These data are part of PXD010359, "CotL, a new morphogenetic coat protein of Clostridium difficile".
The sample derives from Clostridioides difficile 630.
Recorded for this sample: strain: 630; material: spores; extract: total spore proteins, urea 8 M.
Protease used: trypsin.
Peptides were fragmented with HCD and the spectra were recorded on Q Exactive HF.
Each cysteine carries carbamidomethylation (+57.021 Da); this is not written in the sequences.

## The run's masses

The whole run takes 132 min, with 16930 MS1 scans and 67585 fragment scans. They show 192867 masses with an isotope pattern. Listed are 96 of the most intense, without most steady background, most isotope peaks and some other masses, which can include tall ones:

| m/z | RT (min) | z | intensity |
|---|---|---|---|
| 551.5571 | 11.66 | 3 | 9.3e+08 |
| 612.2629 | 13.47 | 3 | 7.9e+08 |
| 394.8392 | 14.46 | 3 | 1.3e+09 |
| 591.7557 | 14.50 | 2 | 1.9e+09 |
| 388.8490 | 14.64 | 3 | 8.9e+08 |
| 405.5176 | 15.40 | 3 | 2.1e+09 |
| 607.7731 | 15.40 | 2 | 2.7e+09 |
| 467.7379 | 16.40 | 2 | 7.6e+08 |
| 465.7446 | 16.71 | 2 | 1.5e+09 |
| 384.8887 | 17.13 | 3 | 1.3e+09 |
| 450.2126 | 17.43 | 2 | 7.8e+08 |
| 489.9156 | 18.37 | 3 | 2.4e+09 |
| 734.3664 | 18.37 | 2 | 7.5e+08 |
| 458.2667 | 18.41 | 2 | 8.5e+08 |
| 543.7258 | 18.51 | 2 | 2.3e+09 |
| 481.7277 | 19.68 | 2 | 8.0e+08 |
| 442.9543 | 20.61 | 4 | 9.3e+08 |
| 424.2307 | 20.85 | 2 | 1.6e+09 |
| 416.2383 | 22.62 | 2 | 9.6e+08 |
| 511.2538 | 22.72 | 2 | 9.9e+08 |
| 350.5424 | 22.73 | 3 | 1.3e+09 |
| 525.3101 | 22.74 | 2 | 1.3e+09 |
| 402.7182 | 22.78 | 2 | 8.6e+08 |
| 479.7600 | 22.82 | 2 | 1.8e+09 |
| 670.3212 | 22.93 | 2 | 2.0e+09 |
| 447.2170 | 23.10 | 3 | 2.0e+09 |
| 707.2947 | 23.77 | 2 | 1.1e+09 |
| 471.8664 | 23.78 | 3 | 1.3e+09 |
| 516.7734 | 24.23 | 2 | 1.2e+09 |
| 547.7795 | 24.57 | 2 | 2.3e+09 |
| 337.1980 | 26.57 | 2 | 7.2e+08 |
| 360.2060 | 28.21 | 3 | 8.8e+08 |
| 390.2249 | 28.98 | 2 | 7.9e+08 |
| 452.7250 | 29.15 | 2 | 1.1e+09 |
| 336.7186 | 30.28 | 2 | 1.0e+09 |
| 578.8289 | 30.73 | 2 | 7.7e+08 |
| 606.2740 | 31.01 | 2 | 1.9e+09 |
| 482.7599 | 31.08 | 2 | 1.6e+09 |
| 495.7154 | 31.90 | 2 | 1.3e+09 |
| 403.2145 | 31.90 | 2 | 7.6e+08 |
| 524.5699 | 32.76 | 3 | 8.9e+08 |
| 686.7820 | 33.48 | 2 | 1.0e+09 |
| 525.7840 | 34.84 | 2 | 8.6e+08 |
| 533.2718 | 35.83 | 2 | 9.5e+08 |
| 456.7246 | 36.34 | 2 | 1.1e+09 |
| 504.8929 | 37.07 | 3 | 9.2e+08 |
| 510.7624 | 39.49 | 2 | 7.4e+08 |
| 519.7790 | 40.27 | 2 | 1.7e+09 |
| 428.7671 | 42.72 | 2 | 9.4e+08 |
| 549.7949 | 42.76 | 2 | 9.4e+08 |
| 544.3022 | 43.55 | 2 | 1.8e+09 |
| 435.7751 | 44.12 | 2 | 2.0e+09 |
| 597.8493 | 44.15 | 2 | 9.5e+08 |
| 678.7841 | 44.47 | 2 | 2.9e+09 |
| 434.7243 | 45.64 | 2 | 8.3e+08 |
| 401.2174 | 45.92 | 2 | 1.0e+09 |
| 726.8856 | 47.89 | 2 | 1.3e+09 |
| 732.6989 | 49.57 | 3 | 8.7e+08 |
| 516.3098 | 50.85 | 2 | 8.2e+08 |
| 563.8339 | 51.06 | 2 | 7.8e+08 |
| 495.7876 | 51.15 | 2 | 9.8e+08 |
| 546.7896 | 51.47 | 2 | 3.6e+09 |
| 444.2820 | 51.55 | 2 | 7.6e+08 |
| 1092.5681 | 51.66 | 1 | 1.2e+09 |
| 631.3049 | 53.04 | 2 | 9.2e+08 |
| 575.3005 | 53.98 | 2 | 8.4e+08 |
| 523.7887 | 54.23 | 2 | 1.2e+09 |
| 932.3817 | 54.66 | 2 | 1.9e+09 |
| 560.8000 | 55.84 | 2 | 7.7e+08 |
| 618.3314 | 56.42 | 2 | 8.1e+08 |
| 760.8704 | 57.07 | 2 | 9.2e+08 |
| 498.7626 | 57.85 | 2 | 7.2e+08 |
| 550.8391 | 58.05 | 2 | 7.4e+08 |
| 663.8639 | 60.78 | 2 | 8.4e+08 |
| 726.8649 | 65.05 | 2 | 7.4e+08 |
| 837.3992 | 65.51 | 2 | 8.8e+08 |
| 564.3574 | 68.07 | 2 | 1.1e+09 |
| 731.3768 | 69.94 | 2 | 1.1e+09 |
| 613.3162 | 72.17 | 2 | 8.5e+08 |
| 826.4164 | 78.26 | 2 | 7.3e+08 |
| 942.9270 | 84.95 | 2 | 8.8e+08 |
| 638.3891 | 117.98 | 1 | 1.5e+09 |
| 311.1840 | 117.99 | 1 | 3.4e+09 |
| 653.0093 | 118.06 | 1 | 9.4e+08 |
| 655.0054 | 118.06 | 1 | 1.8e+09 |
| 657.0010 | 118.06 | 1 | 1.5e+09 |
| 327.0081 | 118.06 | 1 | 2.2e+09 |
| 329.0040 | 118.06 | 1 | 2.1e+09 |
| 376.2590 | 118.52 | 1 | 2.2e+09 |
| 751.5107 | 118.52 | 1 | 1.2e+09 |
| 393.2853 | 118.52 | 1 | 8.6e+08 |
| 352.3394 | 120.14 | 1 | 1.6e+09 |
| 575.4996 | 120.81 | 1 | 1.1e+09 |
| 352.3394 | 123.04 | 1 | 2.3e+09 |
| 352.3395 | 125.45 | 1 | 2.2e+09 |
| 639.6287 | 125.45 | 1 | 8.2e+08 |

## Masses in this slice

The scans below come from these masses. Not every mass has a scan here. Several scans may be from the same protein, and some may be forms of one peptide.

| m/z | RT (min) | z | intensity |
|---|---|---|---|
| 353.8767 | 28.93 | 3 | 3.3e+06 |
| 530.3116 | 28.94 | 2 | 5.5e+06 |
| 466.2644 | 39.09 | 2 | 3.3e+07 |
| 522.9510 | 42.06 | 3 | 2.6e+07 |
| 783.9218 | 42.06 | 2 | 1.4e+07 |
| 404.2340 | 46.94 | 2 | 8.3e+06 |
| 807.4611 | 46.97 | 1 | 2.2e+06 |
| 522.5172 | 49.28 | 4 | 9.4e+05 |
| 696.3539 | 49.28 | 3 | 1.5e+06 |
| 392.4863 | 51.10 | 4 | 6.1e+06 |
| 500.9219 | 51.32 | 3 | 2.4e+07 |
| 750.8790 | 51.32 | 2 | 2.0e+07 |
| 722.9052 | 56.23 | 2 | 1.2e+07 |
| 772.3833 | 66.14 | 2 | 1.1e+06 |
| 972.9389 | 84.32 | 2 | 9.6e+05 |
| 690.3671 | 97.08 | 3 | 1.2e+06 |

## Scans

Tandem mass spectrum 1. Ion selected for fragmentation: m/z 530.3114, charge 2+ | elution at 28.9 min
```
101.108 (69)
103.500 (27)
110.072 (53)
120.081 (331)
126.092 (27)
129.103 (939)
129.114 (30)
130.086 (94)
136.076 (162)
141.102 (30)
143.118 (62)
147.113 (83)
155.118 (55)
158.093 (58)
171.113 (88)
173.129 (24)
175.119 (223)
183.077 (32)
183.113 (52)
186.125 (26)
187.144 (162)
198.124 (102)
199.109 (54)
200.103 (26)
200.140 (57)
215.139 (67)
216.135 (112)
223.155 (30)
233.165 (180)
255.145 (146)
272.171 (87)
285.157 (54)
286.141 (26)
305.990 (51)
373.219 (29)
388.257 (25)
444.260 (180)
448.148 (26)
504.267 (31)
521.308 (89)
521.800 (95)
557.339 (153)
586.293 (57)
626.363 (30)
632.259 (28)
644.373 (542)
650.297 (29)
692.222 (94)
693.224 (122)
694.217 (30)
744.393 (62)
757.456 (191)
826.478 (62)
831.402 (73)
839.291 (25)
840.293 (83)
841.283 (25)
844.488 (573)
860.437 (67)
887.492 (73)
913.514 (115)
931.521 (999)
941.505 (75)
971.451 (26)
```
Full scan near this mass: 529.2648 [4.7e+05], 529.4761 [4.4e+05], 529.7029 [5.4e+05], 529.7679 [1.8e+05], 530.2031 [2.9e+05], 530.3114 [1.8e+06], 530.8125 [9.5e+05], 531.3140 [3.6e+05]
Annotated peaks:
y1 +R 175.119
y2 +P 272.171
y3 +T 373.219
y4 +A 444.260
y5 +I 557.339
y6 +S 644.373
y7 +L 757.456
y8 +S 844.488
y9 +S 931.521
b2 +KS 216.135
y1-NH3 158.093
y2-NH3 255.145
y6-H2O 626.363
y8-H2O 826.478
y9-H2O 913.514
b2-H2O 198.124
b2-NH3 199.109
b3-H2O 285.157
b3-NH3 286.141
a1 101.108
p-H2O++ 521.308
p-NH3++ 521.800
R immonium 129.114
Suggested sequence: KSSLSIATPR, confident, 99%

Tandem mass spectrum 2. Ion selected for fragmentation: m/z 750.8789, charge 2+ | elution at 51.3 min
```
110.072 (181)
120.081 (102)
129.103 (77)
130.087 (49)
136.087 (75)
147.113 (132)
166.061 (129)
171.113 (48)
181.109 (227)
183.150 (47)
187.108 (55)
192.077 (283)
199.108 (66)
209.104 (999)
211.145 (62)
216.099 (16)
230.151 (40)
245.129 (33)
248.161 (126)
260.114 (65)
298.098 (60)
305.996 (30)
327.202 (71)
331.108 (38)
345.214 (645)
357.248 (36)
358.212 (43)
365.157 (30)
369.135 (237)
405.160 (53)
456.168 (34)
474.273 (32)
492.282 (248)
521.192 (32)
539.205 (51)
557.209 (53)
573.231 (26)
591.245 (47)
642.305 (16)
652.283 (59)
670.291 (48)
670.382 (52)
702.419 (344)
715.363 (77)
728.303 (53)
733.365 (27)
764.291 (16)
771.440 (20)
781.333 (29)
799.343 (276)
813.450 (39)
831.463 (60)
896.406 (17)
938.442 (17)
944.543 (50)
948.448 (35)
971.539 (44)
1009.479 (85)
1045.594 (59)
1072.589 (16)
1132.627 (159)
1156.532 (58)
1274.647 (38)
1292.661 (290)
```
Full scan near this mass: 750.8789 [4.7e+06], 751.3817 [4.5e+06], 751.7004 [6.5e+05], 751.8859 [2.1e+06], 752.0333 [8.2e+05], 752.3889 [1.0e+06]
Annotated peaks:
y1 +K 147.113
y2 +T 248.161
y3 +P 345.214
y4 +F 492.282
y6 +PI 702.419
y7 +E 831.463
y8 +L 944.543
y9 +T 1045.594
y10 +S 1132.627
y11 +C 1292.661
y12++ +H 715.363
b2 +AH 209.104
b3 +C 369.135
b4 +S 456.168
b5 +T 557.209
b7 +LE 799.343
b9 +PI 1009.479
y1-H2O 129.103
y1-NH3 130.087
y2-H2O 230.151
y3-H2O 327.202
y4-H2O 474.273
y7-H2O 813.450
y11-H2O 1274.647
b5-H2O 539.205
b6-H2O 652.283
b7-H2O 781.333
a2 181.109
internal PT-CO 171.113
internal PI-CO 183.150
internal PT 199.108
internal PI 211.145
internal FP 245.129
internal HC 298.098
internal PIF 358.212
H immonium 110.072
F immonium 120.081
Suggested sequence: AHCSTLEPIFPTK, confident, 99%

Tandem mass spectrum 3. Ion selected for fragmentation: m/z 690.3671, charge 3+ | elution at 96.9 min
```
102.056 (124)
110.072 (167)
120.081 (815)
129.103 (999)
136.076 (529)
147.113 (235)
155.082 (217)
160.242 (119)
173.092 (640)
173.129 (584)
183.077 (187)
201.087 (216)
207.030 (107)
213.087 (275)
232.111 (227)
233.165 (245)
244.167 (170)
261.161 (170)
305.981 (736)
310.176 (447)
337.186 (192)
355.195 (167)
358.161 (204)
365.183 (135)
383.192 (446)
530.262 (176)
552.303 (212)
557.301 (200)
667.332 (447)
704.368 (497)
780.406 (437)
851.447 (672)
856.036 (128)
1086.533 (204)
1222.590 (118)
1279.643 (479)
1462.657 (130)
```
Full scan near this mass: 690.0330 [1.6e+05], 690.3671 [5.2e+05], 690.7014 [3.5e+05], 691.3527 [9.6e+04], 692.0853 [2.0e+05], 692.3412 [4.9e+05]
Annotated peaks:
y1 +K 147.113
y2 +Y 310.176
y4 +EL 552.303
y5 +D 667.332
y7 +AL 851.447
y11 1279.643
y12++ +K 704.368
b2 +EA 201.087
y1-H2O 129.103
b2-H2O 183.077
b4-H2O 383.192
b5-H2O 530.262
a1 102.056
a2 173.092
internal IF-CO 233.165
internal IF 261.161
internal LDE 358.161
F immonium 120.081
Y immonium 136.076
Suggested sequence: EASIFIKGEELALDELYK picked at isotope +1, confident, 99%

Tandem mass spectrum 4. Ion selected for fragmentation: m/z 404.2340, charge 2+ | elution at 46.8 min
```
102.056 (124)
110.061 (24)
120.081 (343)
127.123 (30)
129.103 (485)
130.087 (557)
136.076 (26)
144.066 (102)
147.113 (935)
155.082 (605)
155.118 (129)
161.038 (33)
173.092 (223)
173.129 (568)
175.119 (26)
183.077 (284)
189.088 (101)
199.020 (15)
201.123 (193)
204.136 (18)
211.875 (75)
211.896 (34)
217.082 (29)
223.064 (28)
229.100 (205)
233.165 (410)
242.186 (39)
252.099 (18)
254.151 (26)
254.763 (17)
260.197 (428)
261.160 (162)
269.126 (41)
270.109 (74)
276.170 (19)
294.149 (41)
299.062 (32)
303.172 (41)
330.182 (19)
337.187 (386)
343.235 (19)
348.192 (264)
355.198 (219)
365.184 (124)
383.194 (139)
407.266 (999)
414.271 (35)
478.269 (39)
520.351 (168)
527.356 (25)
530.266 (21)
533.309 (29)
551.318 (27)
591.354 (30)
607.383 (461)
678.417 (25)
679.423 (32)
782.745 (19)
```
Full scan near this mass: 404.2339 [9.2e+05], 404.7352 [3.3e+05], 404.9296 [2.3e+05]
Annotated peaks:
y1 +K 147.113
y2 +I 260.197
y3 +F 407.266
y4 +I 520.351
y5 +S 607.383
y6 +A 678.417
y1-H2O 129.103
y1-NH3 130.087
y2-H2O 242.186
b2-H2O 183.077
b3-H2O 270.109
b4-H2O 383.194
b5-H2O 530.266
a1 102.056
a2 173.092
internal SI-CO 173.129
internal SI 201.123
internal IF-CO 233.165
internal IF 261.160
internal SIF-H2O 330.182
internal SIF 348.192
F immonium 120.081
Suggested sequence: EASIFIK, confident, 98%

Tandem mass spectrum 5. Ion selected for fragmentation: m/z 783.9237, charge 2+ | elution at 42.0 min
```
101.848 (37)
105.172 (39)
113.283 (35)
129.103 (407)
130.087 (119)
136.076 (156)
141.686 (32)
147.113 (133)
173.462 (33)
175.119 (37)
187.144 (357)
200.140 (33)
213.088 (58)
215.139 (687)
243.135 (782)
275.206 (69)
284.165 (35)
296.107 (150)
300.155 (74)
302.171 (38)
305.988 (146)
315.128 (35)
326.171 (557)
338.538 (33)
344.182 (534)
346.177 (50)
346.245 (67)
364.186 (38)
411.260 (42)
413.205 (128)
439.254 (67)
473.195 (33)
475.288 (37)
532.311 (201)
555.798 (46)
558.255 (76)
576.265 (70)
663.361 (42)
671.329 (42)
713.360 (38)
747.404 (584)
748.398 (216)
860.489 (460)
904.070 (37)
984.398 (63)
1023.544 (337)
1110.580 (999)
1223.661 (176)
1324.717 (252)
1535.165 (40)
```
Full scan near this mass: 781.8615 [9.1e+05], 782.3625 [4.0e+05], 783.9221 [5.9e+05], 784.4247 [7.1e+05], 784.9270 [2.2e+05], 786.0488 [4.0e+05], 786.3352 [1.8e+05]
Annotated peaks:
y1 +K 147.113
y2 +K 275.206
y3 +A 346.245
y4 +E 475.288
y5 +G 532.311
y7 +SQ 747.404
y8 +I 860.489
y9 +Y 1023.544
y10 +S 1110.580
y10++ 555.798
y11 +I 1223.661
y12 +T 1324.717
b2 +IE 243.135
b3 +T 344.182
y1-H2O 129.103
y1-NH3 130.087
b3-H2O 326.171
b4-H2O 439.254
a2 215.139
internal AK 200.140
internal TIS 302.171
internal QGE 315.128
internal ISY-H2O 346.177
internal ISY 364.186
Y immonium 136.076
Suggested sequence: IETISYISQGEAKK, confident, 99%

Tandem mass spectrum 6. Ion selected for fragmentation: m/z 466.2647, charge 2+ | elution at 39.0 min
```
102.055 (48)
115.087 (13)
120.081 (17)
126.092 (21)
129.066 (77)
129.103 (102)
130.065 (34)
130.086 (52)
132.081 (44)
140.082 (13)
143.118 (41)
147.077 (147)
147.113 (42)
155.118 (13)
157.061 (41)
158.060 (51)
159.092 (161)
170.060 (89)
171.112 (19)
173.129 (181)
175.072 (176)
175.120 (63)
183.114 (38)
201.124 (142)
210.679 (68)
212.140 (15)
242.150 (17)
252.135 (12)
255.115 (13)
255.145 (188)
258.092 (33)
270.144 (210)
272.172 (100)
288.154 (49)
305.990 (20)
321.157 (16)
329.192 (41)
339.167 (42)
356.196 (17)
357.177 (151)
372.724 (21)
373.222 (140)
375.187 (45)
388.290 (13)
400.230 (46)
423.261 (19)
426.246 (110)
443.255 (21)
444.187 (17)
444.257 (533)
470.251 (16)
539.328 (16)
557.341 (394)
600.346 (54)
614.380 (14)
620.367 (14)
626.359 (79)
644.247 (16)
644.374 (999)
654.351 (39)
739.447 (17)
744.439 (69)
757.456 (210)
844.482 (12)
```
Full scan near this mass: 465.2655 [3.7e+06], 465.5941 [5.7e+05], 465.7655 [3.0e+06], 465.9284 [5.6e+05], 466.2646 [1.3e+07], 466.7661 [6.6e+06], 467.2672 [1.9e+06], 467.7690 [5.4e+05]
Relative to scan 1, this peptide measures about 128.09 Da lighter. Recurring here: that scan's y1, y2, y3, y4, y5, y6, y7 and y8.
Annotated peaks:
y1 +R 175.120
y2 +P 272.172
y3 +T 373.222
y4 +A 444.257
y5 +I 557.341
y6 +S 644.374
y7 +L 757.456
y8 +S 844.482
b2 +SS 175.072
b3 +L 288.154
b4 +S 375.187
y2-NH3 255.145
y3-NH3 356.196
y4-H2O 426.246
y5-H2O 539.328
y6-H2O 626.359
y7-H2O 739.447
b2-H2O 157.061
b3-H2O 270.144
b4-H2O 357.177
a2 147.077
internal SL-CO 173.129
internal SL-H2O 183.114
internal SL 201.124
Suggested sequence: SSLSIATPR, confident, 99%

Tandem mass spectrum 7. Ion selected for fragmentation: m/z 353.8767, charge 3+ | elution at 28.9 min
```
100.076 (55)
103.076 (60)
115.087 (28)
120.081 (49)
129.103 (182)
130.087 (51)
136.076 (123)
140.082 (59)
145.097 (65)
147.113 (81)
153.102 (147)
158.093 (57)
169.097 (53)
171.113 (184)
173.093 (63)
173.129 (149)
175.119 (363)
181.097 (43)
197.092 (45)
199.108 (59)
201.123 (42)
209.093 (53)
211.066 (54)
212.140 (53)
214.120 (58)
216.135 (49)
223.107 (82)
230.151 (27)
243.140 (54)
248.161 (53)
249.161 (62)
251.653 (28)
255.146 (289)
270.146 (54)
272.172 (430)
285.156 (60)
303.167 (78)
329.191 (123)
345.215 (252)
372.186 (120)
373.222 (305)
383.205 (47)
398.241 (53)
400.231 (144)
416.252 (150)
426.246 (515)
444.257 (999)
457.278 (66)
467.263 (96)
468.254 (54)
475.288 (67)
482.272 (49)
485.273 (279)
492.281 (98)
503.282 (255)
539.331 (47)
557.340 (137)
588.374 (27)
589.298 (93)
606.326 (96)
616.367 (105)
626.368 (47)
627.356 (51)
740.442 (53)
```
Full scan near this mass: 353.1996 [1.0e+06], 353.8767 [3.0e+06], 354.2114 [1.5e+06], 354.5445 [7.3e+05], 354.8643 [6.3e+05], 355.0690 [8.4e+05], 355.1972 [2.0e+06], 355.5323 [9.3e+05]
The same neutral mass as scan 1, in a different charge state and at about the same time. Shared peaks include scan 1's b2, y1, y2, y3, y4 and y5.
Annotated peaks:
y1 +R 175.119
y2 +P 272.172
y3 +T 373.222
y4 +A 444.257
y5 +I 557.340
b2 +KS 216.135
b3 +S 303.167
b4 +L 416.252
b5 +S 503.282
b6 +I 616.367
y1-NH3 158.093
y2-NH3 255.146
y4-H2O 426.246
y4-NH3++ 214.120
y5-H2O 539.331
y6-H2O 626.368
b2-NH3 199.108
b3-H2O 285.156
b4-H2O 398.241
b5-H2O 485.273
b5-H2O++ 243.140
a5 475.288
a6 588.374
internal AT-CO 145.097
internal AT 173.093
internal SL-CO 173.129
internal SL 201.123
internal ATP 270.146
Suggested sequence: KSSLSIATPR, confident, 99%

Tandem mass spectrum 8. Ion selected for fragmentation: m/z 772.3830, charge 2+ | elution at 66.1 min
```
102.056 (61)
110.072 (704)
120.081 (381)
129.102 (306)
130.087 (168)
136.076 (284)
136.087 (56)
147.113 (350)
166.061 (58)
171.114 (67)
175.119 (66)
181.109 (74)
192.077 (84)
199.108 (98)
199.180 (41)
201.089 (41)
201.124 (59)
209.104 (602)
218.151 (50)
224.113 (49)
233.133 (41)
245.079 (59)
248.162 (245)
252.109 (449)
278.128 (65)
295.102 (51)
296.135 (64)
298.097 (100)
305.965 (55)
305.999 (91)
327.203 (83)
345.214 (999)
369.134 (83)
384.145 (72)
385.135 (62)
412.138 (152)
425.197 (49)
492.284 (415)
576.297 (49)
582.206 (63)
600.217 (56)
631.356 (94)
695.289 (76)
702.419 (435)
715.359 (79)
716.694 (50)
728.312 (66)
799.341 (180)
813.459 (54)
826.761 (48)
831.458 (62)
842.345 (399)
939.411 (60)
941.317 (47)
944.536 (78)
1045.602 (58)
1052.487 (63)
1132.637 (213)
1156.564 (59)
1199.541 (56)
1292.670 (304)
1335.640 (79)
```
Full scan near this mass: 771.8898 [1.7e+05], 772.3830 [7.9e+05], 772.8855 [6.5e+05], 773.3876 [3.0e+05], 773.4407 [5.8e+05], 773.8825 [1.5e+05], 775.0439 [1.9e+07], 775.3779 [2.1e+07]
Relative to scan 2, the neutral mass is about 43.01 Da heavier. Shared peaks include that scan's y4, y6, y7, y8, y9, y10, y11 and y12++. Moved by the same mass: that scan's b2 to 252.109, b3 to 412.138, b5 to 600.217, b7 to 842.345, b9 to 1052.487.
Annotated peaks:
y1 +K 147.113
y2 +T 248.162
y3 +P 345.214
y4 +F 492.284
y6 +PI 702.419
y7 +E 831.458
y8 +L 944.536
y9 +T 1045.602
y10 +S 1132.637
y11 +C 1292.670
y12++ +H 715.359
b2 +[Carbamyl]-AH 252.109
b3 +C 412.138
b5 +ST 600.217
b7 +LE 842.345
b8 +P 939.411
b9 +I 1052.487
b10 +F 1199.541
y1-H2O 129.102
y1-NH3 130.087
y3-H2O 327.203
y7-H2O 813.459
b5-H2O 582.206
b6-H2O 695.289
a2 224.113
a3 384.145
internal PT-CO 171.114
internal PT 199.108
internal HC 298.097
E immonium 102.056
H immonium 110.072
F immonium 120.081
Suggested sequence: [Carbamyl]-AHCSTLEPIFPTK, fairly confident, 90%

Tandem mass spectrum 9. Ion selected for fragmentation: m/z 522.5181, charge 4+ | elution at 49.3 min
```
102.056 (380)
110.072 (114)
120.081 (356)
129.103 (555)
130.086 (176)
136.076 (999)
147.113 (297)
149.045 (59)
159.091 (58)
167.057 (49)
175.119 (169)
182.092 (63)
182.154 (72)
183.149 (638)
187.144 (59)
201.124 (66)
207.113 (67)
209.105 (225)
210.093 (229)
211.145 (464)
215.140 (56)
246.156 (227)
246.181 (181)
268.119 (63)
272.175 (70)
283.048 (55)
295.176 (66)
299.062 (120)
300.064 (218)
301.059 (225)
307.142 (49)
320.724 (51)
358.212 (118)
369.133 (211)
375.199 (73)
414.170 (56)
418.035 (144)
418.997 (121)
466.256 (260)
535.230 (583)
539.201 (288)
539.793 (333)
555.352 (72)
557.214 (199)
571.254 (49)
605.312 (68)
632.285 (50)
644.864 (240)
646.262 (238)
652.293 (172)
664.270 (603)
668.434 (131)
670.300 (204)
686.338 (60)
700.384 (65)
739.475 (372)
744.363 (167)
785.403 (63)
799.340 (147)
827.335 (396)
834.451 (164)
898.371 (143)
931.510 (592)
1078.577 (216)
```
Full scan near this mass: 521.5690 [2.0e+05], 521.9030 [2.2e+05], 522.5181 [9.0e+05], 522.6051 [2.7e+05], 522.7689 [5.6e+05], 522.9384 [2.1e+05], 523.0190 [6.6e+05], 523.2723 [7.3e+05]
Against scan 2, this peptide measures about 586.30 Da heavier. Recurring here: that scan's b2, b3, b5, b7 and y1. Shifted by that mass: that scan's y2 to 834.451 (y7 here), y3 to 931.510 (y8 here), y4 to 1078.577 (y9 here).
Annotated peaks:
y1 +K 147.113
y2 +V 246.181
y5 +TEE 605.312
y7 +TK 834.451
y8 +P 931.510
y8++ 466.256
y9 +F 1078.577
y9++ 539.793
y11++ +PI 644.864
b2 +AH 209.105
b3 +C 369.133
b5 +ST 557.214
b6 +L 670.300
b7 +E 799.340
y1-H2O 129.103
y1-NH3 130.086
y12-H2O++ 700.384
b5-H2O 539.201
b6-H2O 652.293
internal PIF 358.212
internal PTKTEE 686.338
E immonium 102.056
H immonium 110.072
F immonium 120.081
Suggested sequence: AHCSTLEPIFPTKTEEVK, confident, 99%

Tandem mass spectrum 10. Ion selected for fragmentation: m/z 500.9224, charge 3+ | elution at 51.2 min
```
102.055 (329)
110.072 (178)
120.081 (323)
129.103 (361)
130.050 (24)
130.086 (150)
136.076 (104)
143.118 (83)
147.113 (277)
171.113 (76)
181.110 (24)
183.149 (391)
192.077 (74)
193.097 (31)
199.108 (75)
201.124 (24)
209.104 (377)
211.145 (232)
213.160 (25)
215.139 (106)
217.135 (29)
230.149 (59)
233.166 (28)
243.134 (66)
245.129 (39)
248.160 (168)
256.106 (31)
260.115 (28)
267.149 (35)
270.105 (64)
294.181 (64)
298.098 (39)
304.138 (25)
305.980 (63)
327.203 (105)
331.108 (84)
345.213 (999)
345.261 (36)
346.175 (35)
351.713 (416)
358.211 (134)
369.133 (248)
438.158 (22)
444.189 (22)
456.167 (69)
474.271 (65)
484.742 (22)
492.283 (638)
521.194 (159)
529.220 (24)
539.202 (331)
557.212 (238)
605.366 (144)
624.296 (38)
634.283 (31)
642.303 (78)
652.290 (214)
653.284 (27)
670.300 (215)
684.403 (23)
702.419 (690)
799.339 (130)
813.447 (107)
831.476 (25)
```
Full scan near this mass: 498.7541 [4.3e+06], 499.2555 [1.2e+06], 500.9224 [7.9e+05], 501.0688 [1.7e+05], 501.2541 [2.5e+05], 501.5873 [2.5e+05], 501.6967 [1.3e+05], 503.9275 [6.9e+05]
The same neutral mass as scan 2, at another charge and at about the same time. Shared peaks include that scan's b4, b5, b7, y1, y2, y3, y4 and y6.
Annotated peaks:
y1 +K 147.113
y2 +T 248.160
y3 +P 345.213
y4 +F 492.283
y5 +I 605.366
y6 +P 702.419
y6++ 351.713
b2 +AH 209.104
b3 +C 369.133
b4 +S 456.167
b5 +T 557.212
b6 +L 670.300
b7 +E 799.339
y1-H2O 129.103
y1-NH3 130.086
y2-H2O 230.149
y3-H2O 327.203
y4-H2O 474.271
y5-H2O++ 294.181
y6-H2O 684.403
y7-H2O 813.447
b4-H2O 438.158
b5-H2O 539.202
b5-H2O++ 270.105
b6-H2O 652.290
a2 181.110
a5 529.220
a6 642.303
internal PT-CO 171.113
internal PI-CO 183.149
internal PT 199.108
internal PI 211.145
internal TL 215.139
internal FP-CO 217.135
internal LE 243.134
internal FP 245.129
internal HC 298.098
internal FPT 346.175
internal PIF 358.211
E immonium 102.055
H immonium 110.072
F immonium 120.081
Suggested sequence: AHCSTLEPIFPTK, confident, 99%

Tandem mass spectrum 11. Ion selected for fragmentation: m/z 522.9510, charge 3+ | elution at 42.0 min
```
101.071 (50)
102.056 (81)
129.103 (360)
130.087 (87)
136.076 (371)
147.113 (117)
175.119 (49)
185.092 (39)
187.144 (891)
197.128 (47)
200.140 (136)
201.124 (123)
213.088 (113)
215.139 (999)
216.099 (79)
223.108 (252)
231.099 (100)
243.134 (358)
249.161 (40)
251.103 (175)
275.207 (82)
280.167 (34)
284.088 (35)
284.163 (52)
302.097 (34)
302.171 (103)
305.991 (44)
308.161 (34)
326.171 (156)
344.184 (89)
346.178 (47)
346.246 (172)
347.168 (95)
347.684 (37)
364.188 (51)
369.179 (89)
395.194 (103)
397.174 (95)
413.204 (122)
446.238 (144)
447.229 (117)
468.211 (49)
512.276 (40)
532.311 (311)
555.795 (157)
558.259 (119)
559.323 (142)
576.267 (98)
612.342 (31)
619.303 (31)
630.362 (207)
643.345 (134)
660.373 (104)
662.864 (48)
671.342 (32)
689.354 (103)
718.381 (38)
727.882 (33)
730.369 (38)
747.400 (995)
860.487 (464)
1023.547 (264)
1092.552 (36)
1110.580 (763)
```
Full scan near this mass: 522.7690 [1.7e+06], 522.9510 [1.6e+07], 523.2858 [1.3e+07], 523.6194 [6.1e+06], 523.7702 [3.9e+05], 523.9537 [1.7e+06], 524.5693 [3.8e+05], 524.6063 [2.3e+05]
The same neutral mass as scan 5, at another charge and at about the same time. Shared peaks include that scan's y2, y3, y5, y7, y8, y9, y10 and y10++.
Annotated peaks:
y1 +K 147.113
y2 +K 275.207
y3 +A 346.246
y5 +GE 532.311
y6 +Q 660.373
y7 +S 747.400
y8 +I 860.487
y9 +Y 1023.547
y9++ 512.276
y10 +S 1110.580
y10++ 555.795
y11++ +I 612.342
y12++ +T 662.864
b2 +IE 243.134
b3 +T 344.184
b10 1092.552
y1-H2O 129.103
y1-NH3 130.087
y6-NH3 643.345
y7-NH3 730.369
y13-H2O++ 718.381
b3-H2O 326.171
b6-H2O 689.354
a2 215.139
internal AK 200.140
internal IS 201.124
internal ET-H2O 213.088
internal SQ 216.099
internal SY-CO 223.108
internal ET 231.099
internal SY 251.103
internal TIS-H2O 284.163
internal TIS 302.171
internal ISY-H2O 346.178
internal ISY 364.188
Q immonium 101.071
E immonium 102.056
Y immonium 136.076
Suggested sequence: IETISYISQGEAKK, confident, 99%

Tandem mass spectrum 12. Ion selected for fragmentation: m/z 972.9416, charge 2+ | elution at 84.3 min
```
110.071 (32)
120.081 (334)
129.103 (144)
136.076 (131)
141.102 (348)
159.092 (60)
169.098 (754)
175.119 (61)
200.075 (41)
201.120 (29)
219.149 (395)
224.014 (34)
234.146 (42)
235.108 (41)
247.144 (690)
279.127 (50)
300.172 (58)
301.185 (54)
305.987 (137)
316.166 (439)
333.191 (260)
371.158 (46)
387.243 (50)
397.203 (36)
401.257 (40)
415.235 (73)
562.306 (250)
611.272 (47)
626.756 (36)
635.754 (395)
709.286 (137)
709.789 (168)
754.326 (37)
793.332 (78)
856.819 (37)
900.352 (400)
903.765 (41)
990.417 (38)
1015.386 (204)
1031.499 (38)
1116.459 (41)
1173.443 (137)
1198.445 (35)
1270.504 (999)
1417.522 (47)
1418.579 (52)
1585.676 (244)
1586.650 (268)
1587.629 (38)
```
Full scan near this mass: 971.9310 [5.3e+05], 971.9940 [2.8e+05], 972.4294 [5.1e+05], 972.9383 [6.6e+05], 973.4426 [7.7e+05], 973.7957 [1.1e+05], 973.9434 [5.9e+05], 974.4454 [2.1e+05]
Annotated peaks:
y1 +R 175.119
y3 +SA 333.191
y5 +YD 611.272
y7 +CE 900.352
y8 +N[Deamidated] 1015.386
y10 +GT 1173.443
y11 +P 1270.504
y11++ 635.754
y12++ +F 709.286
y14 +PA 1585.676
y14++ 793.332
b2 +VF 247.144
y3-NH3 316.166
y11-H2O++ 626.756
a2 219.149
internal PA-CO 141.102
internal PA 169.098
internal PGTN[Deamidated] 371.158
F immonium 120.081
Y immonium 136.076
y12++ iso1 709.789
Suggested sequence: VFIPAFPGTN[Deamidated]CEYDSAR, confident, 99%

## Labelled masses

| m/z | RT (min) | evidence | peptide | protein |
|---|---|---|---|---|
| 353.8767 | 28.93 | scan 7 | KSSLSIATPR | purL |
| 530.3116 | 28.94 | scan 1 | KSSLSIATPR | purL |
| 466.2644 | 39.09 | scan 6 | SSLSIATPR | purL |
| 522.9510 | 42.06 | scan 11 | IETISYISQGEAKK | purL |
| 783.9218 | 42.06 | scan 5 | IETISYISQGEAKK | purL |
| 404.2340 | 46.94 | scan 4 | EASIFIK | purL |
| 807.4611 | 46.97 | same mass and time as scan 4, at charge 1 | EASIFIK | purL |
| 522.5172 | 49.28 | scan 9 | AHCSTLEPIFPTKTEEVK | purL |
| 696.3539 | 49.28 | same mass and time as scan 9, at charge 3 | AHCSTLEPIFPTKTEEVK | purL |
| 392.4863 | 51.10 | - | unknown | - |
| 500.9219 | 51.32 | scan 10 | AHCSTLEPIFPTK | purL |
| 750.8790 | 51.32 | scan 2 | AHCSTLEPIFPTK | purL |
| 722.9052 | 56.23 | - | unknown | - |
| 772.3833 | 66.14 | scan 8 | [Carbamyl]-AHCSTLEPIFPTK | purL |
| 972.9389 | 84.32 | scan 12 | VFIPAFPGTN[Deamidated]CEYDSAR | purL |
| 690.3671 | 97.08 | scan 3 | EASIFIKGEELALDELYK picked at isotope +1 | purL |

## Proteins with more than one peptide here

- Scans 1, 2, 3, 4, 5, 6, 7, 8, 9, 10, 11 and 12: 8 peptides of Phosphoribosylformylglycinamidine synthase (purL, Q18CW3). These scans cover residues 946-981 and 984-1023 of its 1268 residues.